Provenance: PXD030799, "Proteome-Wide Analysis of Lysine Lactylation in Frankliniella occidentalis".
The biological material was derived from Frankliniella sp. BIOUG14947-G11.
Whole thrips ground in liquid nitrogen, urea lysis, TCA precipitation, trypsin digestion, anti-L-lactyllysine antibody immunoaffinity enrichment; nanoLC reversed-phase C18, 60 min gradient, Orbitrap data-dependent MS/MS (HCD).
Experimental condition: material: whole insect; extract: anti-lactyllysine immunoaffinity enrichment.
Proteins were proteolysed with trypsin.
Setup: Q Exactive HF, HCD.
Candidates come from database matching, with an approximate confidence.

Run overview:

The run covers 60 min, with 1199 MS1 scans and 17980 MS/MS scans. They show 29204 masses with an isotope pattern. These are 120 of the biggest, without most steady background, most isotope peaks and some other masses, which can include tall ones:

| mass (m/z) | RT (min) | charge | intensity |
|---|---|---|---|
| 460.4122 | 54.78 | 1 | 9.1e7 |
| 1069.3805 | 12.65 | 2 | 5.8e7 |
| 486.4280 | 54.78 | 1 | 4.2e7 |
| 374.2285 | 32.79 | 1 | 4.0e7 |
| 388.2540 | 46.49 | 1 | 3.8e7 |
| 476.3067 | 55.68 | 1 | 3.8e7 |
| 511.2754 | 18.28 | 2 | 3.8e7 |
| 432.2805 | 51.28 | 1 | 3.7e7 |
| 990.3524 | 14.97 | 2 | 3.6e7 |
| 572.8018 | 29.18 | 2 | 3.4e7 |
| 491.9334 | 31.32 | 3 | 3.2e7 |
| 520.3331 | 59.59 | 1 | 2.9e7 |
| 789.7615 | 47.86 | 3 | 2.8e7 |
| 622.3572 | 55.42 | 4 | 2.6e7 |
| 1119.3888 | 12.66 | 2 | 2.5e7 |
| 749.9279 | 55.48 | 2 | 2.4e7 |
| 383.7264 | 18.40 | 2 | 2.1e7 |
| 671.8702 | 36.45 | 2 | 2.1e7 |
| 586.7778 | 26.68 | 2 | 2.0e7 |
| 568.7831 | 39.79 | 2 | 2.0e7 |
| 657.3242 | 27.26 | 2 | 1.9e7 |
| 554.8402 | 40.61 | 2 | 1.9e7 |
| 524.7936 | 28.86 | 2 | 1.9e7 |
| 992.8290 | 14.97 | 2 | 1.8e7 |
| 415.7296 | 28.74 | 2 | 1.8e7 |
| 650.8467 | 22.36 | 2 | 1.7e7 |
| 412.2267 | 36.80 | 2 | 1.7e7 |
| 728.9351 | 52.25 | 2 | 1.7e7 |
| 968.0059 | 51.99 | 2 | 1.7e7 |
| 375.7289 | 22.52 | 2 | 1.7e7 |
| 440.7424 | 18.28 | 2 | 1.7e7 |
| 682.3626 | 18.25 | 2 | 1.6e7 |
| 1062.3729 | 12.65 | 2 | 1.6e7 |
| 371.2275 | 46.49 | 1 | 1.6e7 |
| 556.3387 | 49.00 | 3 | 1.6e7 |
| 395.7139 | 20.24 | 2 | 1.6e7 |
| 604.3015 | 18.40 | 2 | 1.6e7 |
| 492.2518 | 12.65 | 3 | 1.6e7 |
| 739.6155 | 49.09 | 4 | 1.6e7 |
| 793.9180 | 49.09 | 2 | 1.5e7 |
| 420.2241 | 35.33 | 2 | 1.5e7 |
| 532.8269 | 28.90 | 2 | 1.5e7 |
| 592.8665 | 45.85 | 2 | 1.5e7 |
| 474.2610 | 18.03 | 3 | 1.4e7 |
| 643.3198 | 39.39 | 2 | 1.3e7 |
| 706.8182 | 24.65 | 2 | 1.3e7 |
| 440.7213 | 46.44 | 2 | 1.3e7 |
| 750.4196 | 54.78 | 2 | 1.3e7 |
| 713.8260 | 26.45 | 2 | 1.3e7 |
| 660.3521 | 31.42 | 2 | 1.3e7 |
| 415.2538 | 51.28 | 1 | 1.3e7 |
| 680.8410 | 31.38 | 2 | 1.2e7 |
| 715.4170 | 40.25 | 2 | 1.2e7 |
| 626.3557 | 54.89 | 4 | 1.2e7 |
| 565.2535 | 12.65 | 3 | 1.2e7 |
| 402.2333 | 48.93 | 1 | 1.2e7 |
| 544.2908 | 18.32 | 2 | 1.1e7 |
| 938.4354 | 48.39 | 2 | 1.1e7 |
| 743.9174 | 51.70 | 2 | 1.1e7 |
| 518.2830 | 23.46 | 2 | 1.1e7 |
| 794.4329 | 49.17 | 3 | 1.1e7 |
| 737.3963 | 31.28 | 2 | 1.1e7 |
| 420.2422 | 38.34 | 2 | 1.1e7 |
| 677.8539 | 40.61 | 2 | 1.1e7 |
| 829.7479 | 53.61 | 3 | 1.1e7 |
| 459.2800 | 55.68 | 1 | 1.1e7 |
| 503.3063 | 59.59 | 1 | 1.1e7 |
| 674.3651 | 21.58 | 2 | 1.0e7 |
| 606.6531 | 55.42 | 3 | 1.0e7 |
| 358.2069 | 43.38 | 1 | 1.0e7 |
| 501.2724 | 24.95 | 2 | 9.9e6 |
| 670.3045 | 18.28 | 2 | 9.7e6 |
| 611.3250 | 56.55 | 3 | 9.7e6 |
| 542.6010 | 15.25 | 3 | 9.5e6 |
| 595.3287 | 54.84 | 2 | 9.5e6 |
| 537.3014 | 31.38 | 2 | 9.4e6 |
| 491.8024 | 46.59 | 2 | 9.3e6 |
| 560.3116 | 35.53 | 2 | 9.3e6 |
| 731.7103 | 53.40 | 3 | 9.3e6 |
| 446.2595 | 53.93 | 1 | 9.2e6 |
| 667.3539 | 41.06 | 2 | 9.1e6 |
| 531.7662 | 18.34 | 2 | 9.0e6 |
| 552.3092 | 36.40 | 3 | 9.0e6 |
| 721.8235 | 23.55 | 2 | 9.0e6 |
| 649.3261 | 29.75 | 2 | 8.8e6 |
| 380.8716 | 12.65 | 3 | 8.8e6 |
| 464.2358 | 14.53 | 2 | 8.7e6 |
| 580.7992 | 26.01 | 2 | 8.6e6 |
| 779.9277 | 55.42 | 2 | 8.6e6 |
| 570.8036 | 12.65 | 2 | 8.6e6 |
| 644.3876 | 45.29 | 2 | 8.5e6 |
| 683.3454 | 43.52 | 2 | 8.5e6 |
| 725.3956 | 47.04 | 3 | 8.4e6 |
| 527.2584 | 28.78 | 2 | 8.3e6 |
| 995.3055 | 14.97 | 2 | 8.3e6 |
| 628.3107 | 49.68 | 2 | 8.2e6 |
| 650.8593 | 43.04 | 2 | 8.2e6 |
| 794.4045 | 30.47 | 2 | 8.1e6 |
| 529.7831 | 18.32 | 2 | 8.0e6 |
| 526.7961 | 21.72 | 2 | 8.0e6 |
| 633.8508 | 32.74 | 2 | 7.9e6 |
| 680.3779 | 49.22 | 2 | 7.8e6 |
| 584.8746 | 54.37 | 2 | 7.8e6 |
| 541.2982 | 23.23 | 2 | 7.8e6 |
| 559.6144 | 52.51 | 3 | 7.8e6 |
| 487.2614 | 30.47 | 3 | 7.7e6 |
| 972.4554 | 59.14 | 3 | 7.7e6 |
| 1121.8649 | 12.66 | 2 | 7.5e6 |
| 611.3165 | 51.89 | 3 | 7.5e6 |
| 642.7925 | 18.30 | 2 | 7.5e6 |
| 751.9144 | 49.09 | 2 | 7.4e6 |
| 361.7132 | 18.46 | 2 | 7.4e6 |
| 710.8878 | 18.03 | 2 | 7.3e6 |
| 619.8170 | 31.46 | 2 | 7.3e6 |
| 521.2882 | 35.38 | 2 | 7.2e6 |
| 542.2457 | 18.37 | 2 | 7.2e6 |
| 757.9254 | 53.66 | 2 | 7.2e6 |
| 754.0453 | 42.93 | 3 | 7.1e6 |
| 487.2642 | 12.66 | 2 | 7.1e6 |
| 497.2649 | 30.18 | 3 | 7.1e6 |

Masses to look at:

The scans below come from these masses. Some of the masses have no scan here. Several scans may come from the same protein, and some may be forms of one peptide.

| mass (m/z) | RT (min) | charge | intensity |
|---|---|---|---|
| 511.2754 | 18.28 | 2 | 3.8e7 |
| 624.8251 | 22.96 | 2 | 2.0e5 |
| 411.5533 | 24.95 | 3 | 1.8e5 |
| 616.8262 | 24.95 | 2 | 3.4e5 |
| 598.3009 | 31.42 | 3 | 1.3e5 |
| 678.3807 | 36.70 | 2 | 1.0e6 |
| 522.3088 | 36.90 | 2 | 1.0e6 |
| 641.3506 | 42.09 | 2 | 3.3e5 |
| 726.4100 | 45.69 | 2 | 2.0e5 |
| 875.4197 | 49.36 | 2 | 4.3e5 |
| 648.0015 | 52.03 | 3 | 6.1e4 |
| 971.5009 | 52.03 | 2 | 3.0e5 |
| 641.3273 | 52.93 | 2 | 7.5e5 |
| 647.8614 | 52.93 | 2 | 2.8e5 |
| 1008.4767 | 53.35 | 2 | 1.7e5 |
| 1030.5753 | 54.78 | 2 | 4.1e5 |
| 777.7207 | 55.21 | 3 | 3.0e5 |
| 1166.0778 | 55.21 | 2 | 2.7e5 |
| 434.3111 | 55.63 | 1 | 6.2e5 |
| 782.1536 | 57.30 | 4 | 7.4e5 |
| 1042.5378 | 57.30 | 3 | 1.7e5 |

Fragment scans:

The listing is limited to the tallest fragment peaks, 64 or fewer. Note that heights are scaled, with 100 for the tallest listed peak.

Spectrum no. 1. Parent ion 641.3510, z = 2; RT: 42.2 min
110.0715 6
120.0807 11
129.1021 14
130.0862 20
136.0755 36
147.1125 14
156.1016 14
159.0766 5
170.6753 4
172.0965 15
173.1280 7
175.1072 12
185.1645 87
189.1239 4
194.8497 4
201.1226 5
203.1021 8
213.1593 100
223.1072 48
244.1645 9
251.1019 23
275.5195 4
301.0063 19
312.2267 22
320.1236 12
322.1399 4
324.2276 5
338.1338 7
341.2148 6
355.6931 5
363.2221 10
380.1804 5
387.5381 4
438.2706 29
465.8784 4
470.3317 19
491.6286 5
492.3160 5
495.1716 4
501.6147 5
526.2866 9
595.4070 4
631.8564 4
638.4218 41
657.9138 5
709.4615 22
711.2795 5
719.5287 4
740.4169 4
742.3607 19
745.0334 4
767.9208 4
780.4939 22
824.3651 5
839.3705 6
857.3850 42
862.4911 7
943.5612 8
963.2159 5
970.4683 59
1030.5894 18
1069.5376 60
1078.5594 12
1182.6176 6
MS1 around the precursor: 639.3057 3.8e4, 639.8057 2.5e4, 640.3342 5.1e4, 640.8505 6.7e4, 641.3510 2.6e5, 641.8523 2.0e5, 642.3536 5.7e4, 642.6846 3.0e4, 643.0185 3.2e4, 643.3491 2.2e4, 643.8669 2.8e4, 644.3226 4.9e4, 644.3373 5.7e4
Match: SYSYAAPAPIIK at M+1
Confidence: 99%
Protein: Cuticle protein 16.5-like (LOC113212471, A0A6J1T195, Frankliniella occidentalis)
Peaks accounted for: y1-H2O 129.10; y1-NH3 130.09; imm. Y 136.08; y1 147.11; a2 223.11; b2 251.10; b3-H2O 320.12; int SYA 322.14; int PII 324.23; b3 338.13; y4 470.33; int PAPII 492.32; y6 638.42; y7 709.46; y8 780.49; y9 943.56; y10 1030.59

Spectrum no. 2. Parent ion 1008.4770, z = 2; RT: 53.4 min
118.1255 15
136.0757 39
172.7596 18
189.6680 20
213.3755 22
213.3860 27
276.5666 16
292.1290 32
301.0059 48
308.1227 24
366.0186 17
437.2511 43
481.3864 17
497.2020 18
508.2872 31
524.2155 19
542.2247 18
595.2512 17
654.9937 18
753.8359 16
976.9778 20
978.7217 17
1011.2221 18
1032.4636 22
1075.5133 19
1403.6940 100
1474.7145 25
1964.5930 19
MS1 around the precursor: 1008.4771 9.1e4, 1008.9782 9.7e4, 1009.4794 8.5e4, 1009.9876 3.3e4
Match: SYGYAAPAYTSAYAAAPLAH
Confidence: 90%
Protein: Cuticle protein 16.5-like (LOC113212471, A0A6J1T195, Frankliniella occidentalis)
Peaks accounted for: imm. Y 136.08; int GYA 292.13; b3 308.12; y4 437.25; y5 508.29; b5-H2O 524.22; b5 542.22; b6-H2O 595.25; y14 1403.69

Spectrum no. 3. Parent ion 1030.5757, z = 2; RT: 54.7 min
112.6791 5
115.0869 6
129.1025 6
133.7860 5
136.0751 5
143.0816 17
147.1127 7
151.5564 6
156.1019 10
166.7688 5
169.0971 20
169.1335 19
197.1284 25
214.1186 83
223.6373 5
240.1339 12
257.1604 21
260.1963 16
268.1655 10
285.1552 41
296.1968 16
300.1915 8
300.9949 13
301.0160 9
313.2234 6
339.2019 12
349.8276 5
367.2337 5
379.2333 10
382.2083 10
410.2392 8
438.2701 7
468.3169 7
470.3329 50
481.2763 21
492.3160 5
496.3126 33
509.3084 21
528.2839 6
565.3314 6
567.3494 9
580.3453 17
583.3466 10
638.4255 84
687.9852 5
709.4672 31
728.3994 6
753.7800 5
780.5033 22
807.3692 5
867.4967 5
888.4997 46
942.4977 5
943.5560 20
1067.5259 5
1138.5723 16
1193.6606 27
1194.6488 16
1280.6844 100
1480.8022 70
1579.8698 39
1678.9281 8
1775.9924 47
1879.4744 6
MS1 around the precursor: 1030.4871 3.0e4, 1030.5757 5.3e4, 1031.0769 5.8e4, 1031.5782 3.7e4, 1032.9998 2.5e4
Match: AAAAPVVK[+72.0211]SYSYAAPAPIIK
Confidence: 90%
Protein: Cuticle protein 16.5-like (LOC113212471, A0A6J1T195, Frankliniella occidentalis)
Peaks accounted for: a2 115.09; y1-H2O 129.10; imm. Y 136.08; b2 143.08; y1 147.11; int AP 169.10; int PV-CO 169.13; int PV 197.13; b3 214.12; int AAP 240.13; a4 257.16; y2 260.20; int APV 268.17; b4 285.16; int PVV 296.20; int VK[+72.0211] 300.19; int AAPV 339.20; int APVV 367.23; int PAPI 379.23; b5 382.21; y4 470.33; b6 481.28; int PAPII 492.32; int PVVK[+72.0211] 496.31; b7 580.35; int PVVK[+72.0211]S 583.35; y6 638.43; y8 780.50; b9 867.50; y16 2+ 888.50; y9 943.56; y11 1193.66; y12 1280.68; y13 1480.80; y14 1579.87; y15 1678.93; y16 1775.99

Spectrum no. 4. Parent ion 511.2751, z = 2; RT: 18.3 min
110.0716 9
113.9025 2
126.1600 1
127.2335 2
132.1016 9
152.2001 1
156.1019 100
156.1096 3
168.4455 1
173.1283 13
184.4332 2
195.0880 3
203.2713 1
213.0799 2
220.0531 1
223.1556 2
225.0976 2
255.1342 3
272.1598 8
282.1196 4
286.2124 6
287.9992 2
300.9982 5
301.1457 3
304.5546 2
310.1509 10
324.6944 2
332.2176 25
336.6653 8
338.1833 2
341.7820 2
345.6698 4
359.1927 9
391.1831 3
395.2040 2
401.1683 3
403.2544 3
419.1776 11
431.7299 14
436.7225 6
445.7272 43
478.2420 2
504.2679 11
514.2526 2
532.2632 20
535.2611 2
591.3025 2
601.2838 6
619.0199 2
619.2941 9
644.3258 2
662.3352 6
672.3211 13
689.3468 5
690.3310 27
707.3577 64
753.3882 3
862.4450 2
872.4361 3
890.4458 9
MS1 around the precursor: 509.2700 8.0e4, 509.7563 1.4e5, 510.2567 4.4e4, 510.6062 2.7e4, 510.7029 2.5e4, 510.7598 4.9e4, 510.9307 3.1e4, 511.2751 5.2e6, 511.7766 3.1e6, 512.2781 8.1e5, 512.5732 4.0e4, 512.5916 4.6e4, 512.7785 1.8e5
Match: HGSHISAK[+72.0211]I
Confidence: 90%
Protein: Catalase (CAT, A0A2S0BZC1, Frankliniella occidentalis)
Peaks accounted for: imm. H 110.07; y1 132.10; b2 195.09; int SH 225.10; int AK[+72.0211] 272.16; b3 282.12; b6-H2O 2+ 301.15; b6 2+ 310.15; y2 332.22; b7-H2O 2+ 336.67; int SHI 338.18; b7 2+ 345.67; int SAK[+72.0211] 359.19; a4 391.18; int GSHI 395.20; b4-H2O 401.17; y3 403.25; b4 419.18; b8-H2O 2+ 436.72; b8 2+ 445.73; a5 504.27; b5-H2O 514.25; b5 532.26; a6 591.30; b6-H2O 601.28; b6 619.29; a7 662.34; b7-H2O 672.32; b7 690.33; b8-H2O 872.44; b8 890.45

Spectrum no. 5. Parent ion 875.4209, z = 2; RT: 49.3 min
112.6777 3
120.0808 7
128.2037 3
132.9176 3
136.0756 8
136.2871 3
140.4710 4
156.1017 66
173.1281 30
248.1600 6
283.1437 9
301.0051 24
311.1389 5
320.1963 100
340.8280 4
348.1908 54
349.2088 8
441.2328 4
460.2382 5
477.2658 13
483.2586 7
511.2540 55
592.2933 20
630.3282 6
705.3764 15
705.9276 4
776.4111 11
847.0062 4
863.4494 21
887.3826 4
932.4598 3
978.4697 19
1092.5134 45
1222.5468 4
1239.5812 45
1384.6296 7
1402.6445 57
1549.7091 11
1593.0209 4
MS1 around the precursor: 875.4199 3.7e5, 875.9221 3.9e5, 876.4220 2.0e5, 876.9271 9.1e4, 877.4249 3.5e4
Match: K[+72.0211]FYFNDSAIDQTTK
Confidence: 90%
Protein: Carboxylic ester hydrolase (LOC113211352, A0A6J1SW47, Frankliniella occidentalis)
Peaks accounted for: imm. F 120.08; imm. Y 136.08; a1 173.13; y2 248.16; int FY-CO 283.14; int FY 311.14; a2 320.20; b2 348.19; y3 349.21; y4-NH3 460.24; y4 477.27; a3 483.26; b3 511.25; y5 592.29; y6 705.38; y7 776.41; y8 863.45; b6 887.38; y9 978.47; y10 1092.51; y11-NH3 1222.55; y11 1239.58; y12 1402.64; y13 1549.71

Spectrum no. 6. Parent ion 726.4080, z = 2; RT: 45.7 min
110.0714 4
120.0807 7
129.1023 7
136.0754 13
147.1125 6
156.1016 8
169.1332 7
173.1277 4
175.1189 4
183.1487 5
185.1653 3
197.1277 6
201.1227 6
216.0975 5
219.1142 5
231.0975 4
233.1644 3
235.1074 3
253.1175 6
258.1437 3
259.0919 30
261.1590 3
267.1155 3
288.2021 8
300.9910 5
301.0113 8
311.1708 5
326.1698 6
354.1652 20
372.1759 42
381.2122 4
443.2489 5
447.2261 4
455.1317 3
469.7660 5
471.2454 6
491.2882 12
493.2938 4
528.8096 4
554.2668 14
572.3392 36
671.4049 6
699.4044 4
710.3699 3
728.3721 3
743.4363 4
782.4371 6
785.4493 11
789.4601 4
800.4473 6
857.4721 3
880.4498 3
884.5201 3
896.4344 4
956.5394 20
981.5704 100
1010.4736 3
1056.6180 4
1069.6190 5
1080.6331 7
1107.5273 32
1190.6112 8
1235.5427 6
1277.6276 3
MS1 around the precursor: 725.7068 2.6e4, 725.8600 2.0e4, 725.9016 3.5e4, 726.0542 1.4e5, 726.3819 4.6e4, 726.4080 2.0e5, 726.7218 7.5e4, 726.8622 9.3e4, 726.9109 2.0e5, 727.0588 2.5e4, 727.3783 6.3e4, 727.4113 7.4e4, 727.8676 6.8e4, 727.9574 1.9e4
Match: EELVPVNVPQK[+72.0211]K
Confidence: 90%
Protein: acetyl-CoA C-acetyltransferase (LOC113211280, A0A6J1SVT5, Frankliniella occidentalis)
Peaks accounted for: y1-H2O 129.10; y1 147.11; int VP-CO 169.13; int VP 197.13; a2 231.10; b2 259.09; int PVN 311.17; b3-H2O 354.17; b3 372.18; a4 443.25; b4 471.25; y8 2+ 491.29; y4 572.34; y5 671.40; y6 785.45; y7 884.52; y8 981.57; y9 1080.63

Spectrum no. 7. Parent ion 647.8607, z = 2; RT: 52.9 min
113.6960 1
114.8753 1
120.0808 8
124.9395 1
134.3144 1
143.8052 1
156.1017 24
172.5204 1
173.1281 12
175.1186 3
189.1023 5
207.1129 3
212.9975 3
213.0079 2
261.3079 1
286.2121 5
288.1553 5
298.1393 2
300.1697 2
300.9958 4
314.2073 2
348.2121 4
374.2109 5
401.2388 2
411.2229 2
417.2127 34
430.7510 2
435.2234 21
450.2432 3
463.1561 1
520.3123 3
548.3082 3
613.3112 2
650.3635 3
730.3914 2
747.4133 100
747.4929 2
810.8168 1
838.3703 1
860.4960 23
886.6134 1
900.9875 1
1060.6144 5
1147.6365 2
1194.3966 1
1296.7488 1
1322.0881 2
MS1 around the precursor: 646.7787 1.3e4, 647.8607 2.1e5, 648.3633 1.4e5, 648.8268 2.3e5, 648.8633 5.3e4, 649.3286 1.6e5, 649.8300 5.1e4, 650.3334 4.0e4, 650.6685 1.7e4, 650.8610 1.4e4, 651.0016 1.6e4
Match: FSK[+72.0211]LPTVFQR
Confidence: 90%
Protein: acetyl-CoA C-acetyltransferase (LOC113211280, A0A6J1SVT5, Frankliniella occidentalis)
Peaks accounted for: imm. F 120.08; y1 175.12; a2 207.11; int K[+72.0211]L-CO 286.21; int SK[+72.0211] 288.16; int K[+72.0211]L 314.21; y6 2+ 374.21; int SK[+72.0211]L 401.24; b3-H2O 417.21; y7 2+ 430.75; b3 435.22; y3 450.24; a4 520.31; b4 548.31; y5 650.36; y6-NH3 730.39; y6 747.41; y7 860.50; y8 1060.61; y9 1147.64

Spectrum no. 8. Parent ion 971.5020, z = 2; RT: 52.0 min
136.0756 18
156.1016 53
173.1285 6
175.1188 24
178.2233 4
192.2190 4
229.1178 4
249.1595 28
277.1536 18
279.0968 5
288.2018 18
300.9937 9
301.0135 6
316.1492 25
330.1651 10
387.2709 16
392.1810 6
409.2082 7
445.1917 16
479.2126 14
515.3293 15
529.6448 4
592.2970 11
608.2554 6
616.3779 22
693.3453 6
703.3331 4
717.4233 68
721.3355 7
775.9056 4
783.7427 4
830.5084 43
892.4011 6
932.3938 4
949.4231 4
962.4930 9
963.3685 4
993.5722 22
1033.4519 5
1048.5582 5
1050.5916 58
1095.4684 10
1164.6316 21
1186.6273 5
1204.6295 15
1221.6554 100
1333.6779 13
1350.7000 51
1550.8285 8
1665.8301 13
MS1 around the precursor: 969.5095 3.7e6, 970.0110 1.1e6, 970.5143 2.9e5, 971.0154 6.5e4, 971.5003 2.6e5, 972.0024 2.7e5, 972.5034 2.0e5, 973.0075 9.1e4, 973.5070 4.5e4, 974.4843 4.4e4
Match: LYDK[+72.0211]EGNGYITTQVLR
Confidence: 90%
Protein: Troponin C, isoallergen Bla g 6.0101-like (LOC127749669, A0A9C6U7P3, Frankliniella occidentalis)
Peaks accounted for: imm. Y 136.08; y1 175.12; a2 249.16; b2 277.15; int YD 279.10; y2 288.20; int DK[+72.0211] 316.15; int K[+72.0211]E 330.17; y3 387.27; b3 392.18; int DK[+72.0211]E 445.19; int YDK[+72.0211] 479.21; y4 515.33; b4 592.30; int YDK[+72.0211]E 608.26; y5 616.38; a5 693.35; b5-H2O 703.33; y6 717.42; b5 721.34; y13 2+ 775.91; y7 830.51; b7 892.40; b8-NH3 932.39; b8 949.42; precursor-H2O 2+ 962.49; y8 993.57; y9 1050.59; b9-NH3 1095.47; y10 1164.63; y11-NH3 1204.63; y11 1221.66; y12-NH3 1333.68; y12 1350.70; y14 1665.83

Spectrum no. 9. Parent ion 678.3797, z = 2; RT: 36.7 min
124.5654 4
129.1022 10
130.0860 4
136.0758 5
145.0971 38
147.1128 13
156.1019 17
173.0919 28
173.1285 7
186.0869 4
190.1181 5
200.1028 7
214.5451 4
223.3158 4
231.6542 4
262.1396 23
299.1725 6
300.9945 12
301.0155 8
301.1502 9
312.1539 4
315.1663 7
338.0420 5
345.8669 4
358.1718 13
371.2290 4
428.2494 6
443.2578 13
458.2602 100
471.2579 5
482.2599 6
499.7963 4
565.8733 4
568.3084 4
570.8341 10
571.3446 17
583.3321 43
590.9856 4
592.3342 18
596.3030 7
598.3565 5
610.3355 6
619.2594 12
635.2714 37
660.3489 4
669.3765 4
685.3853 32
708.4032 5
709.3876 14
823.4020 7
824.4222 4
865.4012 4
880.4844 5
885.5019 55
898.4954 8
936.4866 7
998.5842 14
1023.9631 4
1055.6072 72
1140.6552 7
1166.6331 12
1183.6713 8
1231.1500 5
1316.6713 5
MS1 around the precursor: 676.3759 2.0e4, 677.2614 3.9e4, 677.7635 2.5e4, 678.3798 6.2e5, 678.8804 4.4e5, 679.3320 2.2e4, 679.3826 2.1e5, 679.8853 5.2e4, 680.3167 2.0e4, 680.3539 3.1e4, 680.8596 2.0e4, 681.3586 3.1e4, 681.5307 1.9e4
Match: TAQGIK[+72.0211]NLPVDK
Confidence: 90%
Protein: Catalase (CAT, A0A2S0BZC1, Frankliniella occidentalis)
Peaks accounted for: y1-H2O 129.10; y1-NH3 130.09; a2 145.10; y1 147.11; b2 173.09; int QG 186.09; int AQ 200.10; y2 262.14; int QGI 299.17; b3 301.15; int PVD 312.15; int K[+72.0211]N 315.17; b4 358.17; int GIK[+72.0211] 371.23; int IK[+72.0211]N 428.25; y7 2+ 443.26; y4 458.26; b5 471.26; y8 2+ 499.80; y5 571.34; y10-H2O 2+ 583.33; y10 2+ 592.33; precursor-H2O 2+ 669.38; y6 685.39; b8-H2O 880.48; y7 885.50; b8 898.50; y8 998.58; y9 1055.61; y10-NH3 1166.63; y10 1183.67

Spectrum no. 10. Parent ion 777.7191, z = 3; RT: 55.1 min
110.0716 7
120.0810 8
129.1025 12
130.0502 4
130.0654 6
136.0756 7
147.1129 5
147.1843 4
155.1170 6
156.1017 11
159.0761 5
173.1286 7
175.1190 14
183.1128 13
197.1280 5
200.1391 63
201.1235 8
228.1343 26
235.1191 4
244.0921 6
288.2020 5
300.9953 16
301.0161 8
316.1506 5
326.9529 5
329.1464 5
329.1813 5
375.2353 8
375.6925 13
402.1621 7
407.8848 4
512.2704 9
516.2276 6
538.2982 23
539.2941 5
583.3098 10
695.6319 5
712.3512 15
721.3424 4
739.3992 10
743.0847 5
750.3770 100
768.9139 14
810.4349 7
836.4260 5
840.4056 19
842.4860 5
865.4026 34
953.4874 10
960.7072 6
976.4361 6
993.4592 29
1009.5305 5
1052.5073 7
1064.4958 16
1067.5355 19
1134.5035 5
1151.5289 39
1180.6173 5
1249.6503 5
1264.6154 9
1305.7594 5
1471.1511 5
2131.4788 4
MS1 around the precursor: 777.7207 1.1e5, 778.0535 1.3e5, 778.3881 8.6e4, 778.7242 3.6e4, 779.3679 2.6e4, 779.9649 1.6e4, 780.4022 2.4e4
Match: NLPVDK[+72.0211]AEQISAQDPDYSIR
Confidence: 90%
Protein: Catalase (CAT, A0A2S0BZC1, Frankliniella occidentalis)
Peaks accounted for: imm. Y 136.08; int SA 159.08; int IS-CO 173.13; y1 175.12; int IS-H2O 183.11; int PV 197.13; a2 200.14; int IS 201.12; b2 228.13; int QD 244.09; y2 288.20; int DK[+72.0211] 316.15; int AEQ 329.15; int QIS 329.18; y3 375.24; y6 2+ 375.69; int SAQD 402.16; int PVDK[+72.0211] 512.27; int DK[+72.0211]AE 516.23; y4 538.30; int PVDK[+72.0211]A 583.31; int PVDK[+72.0211]AE 712.35; b6 739.40; y6 750.38; b7 810.43; y7 865.40; y8-NH3 976.44; y8 993.46; y18 2+ 1052.51; y9 1064.50; b9 1067.54; y10-NH3 1134.50; y10 1151.53; b10 1180.62; b11-H2O 1249.65; y11 1264.62

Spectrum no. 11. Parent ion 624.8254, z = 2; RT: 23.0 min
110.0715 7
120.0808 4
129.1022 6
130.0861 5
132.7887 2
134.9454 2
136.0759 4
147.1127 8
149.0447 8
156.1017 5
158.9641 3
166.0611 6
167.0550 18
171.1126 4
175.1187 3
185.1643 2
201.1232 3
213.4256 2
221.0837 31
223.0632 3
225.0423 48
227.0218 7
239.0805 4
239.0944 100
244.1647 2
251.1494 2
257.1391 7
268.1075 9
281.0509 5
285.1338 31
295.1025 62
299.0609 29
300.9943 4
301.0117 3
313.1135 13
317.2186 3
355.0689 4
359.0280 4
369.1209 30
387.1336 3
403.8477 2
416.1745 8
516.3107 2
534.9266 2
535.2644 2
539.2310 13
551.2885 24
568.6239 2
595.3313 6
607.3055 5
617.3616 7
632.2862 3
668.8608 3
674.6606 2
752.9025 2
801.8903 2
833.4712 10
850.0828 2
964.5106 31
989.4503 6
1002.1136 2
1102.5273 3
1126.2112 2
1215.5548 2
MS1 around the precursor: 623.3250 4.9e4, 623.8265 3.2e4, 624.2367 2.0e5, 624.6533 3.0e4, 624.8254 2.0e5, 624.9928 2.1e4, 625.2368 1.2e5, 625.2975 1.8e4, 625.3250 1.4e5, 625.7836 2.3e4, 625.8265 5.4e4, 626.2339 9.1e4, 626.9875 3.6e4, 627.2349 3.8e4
Match: FHM[+15.9949]K[+72.0211]TAQGIK
Confidence: 90%
Protein: Catalase (CAT, A0A2S0BZC1, Frankliniella occidentalis)
Peaks accounted for: imm. H 110.07; imm. F 120.08; y1-H2O 129.10; y1-NH3 130.09; y1 147.11; a2 257.14; b2 285.13; y3 317.22; y5 516.31; y9 2+ 551.29; y6 617.36; b4 632.29; y8 964.51; b8 989.45; b9 1102.53

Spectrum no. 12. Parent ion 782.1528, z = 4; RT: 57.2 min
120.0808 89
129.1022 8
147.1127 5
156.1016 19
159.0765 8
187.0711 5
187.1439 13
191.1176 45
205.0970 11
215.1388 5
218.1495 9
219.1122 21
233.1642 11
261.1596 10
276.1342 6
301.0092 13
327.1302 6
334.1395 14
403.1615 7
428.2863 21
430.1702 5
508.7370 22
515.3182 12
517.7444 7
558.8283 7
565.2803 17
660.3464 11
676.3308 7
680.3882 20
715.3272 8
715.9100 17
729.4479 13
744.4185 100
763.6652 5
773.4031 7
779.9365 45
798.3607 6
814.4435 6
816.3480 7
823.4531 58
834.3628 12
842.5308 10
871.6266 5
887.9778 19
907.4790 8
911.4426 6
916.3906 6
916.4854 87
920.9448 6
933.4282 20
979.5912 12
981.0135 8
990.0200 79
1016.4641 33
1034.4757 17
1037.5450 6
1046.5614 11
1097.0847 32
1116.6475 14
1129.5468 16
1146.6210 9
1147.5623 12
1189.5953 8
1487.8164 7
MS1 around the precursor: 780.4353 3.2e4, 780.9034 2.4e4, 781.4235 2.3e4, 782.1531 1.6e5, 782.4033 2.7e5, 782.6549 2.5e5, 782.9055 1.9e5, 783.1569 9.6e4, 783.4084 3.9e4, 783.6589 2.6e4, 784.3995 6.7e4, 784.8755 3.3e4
Match: AFGGDADK[+72.0211]VTIFGESAGAGSVHHLTISPLAK
Confidence: 85%
Other contenders: none of these (15%)
Protein: Carboxylic ester hydrolase (LOC113211352, A0A6J1SW47, Frankliniella occidentalis)
Peaks accounted for: imm. F 120.08; y1-H2O 129.10; y1 147.11; int SA 159.08; int DA 187.07; int TI-CO 187.14; a2 191.12; int FG 205.10; int TI 215.14; y2 218.15; b2 219.11; int IF-CO 233.16; int IF 261.16; b3 276.13; int FGE 334.14; y4 428.29; b5-H2O 430.17; b10-H2O 2+ 508.74; y5 515.32; b10 2+ 517.74; y10 2+ 558.83; b11-H2O 2+ 565.28; y20 3+ 660.35; b13 2+ 676.33; y13 2+ 680.39; y14 2+ 715.91; y7 729.45; y15 2+ 744.42; y16 2+ 779.94; y17-H2O 2+ 814.44; b8-H2O 816.35; y17 2+ 823.45; b8 834.36; y8 842.53; y18 2+ 887.98; y19-H2O 2+ 907.48; y19 2+ 916.49; b9 933.43; y9 979.59; y20-H2O 2+ 981.01; y20 2+ 990.02; b10-H2O 1016.46; b10 1034.48; y21 2+ 1046.56; y22 2+ 1097.08; y10 1116.65; b11-H2O 1129.55; y23 2+ 1146.62; b11 1147.56

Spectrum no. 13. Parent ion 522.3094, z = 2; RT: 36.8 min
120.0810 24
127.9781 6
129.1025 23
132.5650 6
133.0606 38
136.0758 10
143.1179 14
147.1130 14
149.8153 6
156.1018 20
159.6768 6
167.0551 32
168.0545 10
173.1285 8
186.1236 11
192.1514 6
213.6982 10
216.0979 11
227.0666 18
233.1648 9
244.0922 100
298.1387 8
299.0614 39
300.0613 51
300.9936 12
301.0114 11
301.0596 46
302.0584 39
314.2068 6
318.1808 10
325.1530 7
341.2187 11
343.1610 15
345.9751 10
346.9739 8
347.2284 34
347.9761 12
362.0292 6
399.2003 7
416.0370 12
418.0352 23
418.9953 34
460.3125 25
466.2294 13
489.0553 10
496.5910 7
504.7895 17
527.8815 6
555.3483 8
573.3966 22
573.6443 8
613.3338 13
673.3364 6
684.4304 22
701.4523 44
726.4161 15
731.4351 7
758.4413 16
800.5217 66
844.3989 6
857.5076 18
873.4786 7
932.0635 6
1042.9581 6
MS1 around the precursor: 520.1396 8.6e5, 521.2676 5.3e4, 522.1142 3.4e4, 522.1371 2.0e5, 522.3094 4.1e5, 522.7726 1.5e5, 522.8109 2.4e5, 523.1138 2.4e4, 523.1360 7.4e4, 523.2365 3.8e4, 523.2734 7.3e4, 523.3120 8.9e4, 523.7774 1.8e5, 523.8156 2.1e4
Match: DQVQLLK[+72.0211]K
Confidence: 90%
Protein: Troponin C, isoallergen Bla g 6.0101-like (LOC127749669, A0A9C6U7P3, Frankliniella occidentalis)
Peaks accounted for: y1-H2O 129.10; y1 147.11; a2 216.10; b2-NH3 227.07; b2 244.09; b3-H2O 325.15; int VQL 341.22; b3 343.16; y2 347.23; y3 460.31; int QLLK[+72.0211] 555.35; y4 573.40; y5-NH3 684.43; y5 701.45; y6 800.52

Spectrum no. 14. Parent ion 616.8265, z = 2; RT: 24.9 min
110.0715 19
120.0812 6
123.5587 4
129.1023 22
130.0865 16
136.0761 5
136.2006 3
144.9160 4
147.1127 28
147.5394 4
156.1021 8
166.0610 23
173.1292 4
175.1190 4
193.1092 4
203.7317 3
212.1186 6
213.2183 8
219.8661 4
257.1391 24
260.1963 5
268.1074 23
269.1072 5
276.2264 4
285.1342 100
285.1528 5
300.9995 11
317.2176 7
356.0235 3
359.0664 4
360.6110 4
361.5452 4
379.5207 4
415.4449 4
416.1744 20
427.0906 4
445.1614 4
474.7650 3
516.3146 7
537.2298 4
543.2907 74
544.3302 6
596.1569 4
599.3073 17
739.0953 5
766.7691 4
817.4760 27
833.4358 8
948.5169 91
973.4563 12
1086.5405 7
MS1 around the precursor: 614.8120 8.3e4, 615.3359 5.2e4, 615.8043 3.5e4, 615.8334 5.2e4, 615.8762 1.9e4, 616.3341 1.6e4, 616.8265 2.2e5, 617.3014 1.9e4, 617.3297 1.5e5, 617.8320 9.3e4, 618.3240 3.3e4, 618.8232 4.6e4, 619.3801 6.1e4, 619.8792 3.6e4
Relative to scan 11, the neutral mass is about 16.00 Da lighter. Recurring here: scan 11's b2, y1, y3 and y5. Moved by the same mass, divided by the ion's charge: that scan's b8 to 973.46, b9 to 1086.54, y8 to 948.52, y9 2+ to 543.29.
Match: FHMK[+72.0211]TAQGIK
Confidence: 85%
Other contenders: none of these (15%)
Protein: Catalase (CAT, A0A2S0BZC1, Frankliniella occidentalis)
Peaks accounted for: imm. H 110.07; imm. F 120.08; y1-H2O 129.10; y1-NH3 130.09; y1 147.11; a2 257.14; y2 260.20; int HM 269.11; b2 285.13; y3 317.22; b3 416.17; y8 2+ 474.77; y5 516.31; y9 2+ 543.29; y7 817.48; y8 948.52; b8 973.46; b9 1086.54

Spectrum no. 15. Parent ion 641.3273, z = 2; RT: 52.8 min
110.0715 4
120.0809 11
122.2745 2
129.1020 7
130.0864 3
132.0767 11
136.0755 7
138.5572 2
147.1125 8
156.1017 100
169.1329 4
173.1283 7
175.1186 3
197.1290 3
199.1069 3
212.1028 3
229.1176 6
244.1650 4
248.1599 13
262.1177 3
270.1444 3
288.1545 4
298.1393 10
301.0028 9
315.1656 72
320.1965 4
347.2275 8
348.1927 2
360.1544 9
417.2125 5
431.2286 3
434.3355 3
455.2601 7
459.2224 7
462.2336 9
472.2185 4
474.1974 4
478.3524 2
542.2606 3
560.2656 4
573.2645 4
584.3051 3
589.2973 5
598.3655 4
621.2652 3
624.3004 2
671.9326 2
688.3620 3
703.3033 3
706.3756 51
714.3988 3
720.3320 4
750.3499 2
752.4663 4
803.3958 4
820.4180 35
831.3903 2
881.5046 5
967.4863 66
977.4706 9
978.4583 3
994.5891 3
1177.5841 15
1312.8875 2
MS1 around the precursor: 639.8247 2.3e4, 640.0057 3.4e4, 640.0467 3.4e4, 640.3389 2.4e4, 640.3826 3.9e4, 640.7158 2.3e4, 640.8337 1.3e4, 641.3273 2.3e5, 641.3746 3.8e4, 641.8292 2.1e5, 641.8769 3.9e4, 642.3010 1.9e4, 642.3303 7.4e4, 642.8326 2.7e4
Match: NK[+72.0211]FNPFDVTK
Confidence: 90%
Protein: Catalase (CAT, A0A2S0BZC1, Frankliniella occidentalis)
Peaks accounted for: imm. F 120.08; y1-H2O 129.10; y1-NH3 130.09; y1 147.11; int NP 212.10; y2 248.16; int FN 262.12; b2-NH3 298.14; b2 315.17; int K[+72.0211]F-CO 320.20; y3 347.23; int K[+72.0211]F 348.19; int PFD 360.15; int PFDV 459.22; b3 462.23; int NPFD 474.20; y9 2+ 584.31; y6-H2O 688.36; y6 706.38; y7-NH3 803.40; y7 820.42; y8 967.49

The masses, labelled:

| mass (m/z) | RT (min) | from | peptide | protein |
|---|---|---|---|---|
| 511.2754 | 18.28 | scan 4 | HGSHISAK[+72.0211]I | CAT |
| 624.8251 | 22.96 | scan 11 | FHM[+15.9949]K[+72.0211]TAQGIK | CAT |
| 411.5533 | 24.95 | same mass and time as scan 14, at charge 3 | FHMK[+72.0211]TAQGIK | CAT |
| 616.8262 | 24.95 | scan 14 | FHMK[+72.0211]TAQGIK | CAT |
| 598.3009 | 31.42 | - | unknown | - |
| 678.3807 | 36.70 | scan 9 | TAQGIK[+72.0211]NLPVDK | CAT |
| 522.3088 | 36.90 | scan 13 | DQVQLLK[+72.0211]K | Troponin C, isoallergen Bla g 6.0101-like (A0A9C6U7P3) |
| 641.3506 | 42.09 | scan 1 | SYSYAAPAPIIK at M+1 | Cuticle protein 16.5-like (A0A6J1T195) |
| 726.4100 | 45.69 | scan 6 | EELVPVNVPQK[+72.0211]K | acetyl-CoA C-acetyltransferase (A0A6J1SVT5) |
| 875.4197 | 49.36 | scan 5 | K[+72.0211]FYFNDSAIDQTTK | Carboxylic ester hydrolase (A0A6J1SW47) |
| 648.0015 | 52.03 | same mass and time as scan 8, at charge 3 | LYDK[+72.0211]EGNGYITTQVLR | Troponin C, isoallergen Bla g 6.0101-like (A0A9C6U7P3) |
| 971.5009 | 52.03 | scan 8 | LYDK[+72.0211]EGNGYITTQVLR | Troponin C, isoallergen Bla g 6.0101-like (A0A9C6U7P3) |
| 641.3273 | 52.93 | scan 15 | NK[+72.0211]FNPFDVTK | CAT |
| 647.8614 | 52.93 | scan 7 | FSK[+72.0211]LPTVFQR | acetyl-CoA C-acetyltransferase (A0A6J1SVT5) |
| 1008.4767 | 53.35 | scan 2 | SYGYAAPAYTSAYAAAPLAH | Cuticle protein 16.5-like (A0A6J1T195) |
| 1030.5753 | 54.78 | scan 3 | AAAAPVVK[+72.0211]SYSYAAPAPIIK | Cuticle protein 16.5-like (A0A6J1T195) |
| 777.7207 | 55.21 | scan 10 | NLPVDK[+72.0211]AEQISAQDPDYSIR | CAT |
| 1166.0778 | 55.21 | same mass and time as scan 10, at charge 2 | NLPVDK[+72.0211]AEQISAQDPDYSIR | CAT |
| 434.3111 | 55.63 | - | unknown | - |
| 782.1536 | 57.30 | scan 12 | AFGGDADK[+72.0211]VTIFGESAGAGSVHHLTISPLAK | Carboxylic ester hydrolase (A0A6J1SW47) |
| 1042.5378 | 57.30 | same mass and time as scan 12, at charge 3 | AFGGDADK[+72.0211]VTIFGESAGAGSVHHLTISPLAK | Carboxylic ester hydrolase (A0A6J1SW47) |

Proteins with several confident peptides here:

- Scans 1, 2 and 3: 3 peptides of Cuticle protein 16.5-like (LOC113212471, A0A6J1T195, Frankliniella occidentalis). These scans cover residues 146-165 and 201-220 of its 225 residues.
- Scans 4, 9, 10, 11, 14 and 15: 5 peptides of Catalase (CAT, A0A2S0BZC1, Frankliniella occidentalis). These scans cover residues 232-261, 290-299 and 498-506 of its 506 residues.
- Scans 5 and 12: 2 peptides of Carboxylic ester hydrolase (LOC113211352, A0A6J1SW47, Frankliniella occidentalis). These scans cover residues 192-222 and 386-399 of its 561 residues.
- Scans 6 and 7: 2 peptides of acetyl-CoA C-acetyltransferase (LOC113211280, A0A6J1SVT5, Frankliniella occidentalis). These scans cover residues 224-235 and 256-265 of its 513 residues.
- Scans 8 and 13: 2 peptides of Troponin C, isoallergen Bla g 6.0101-like (LOC127749669, A0A9C6U7P3, Frankliniella occidentalis). These scans cover residues 7-14 and 94-109 of its 153 residues.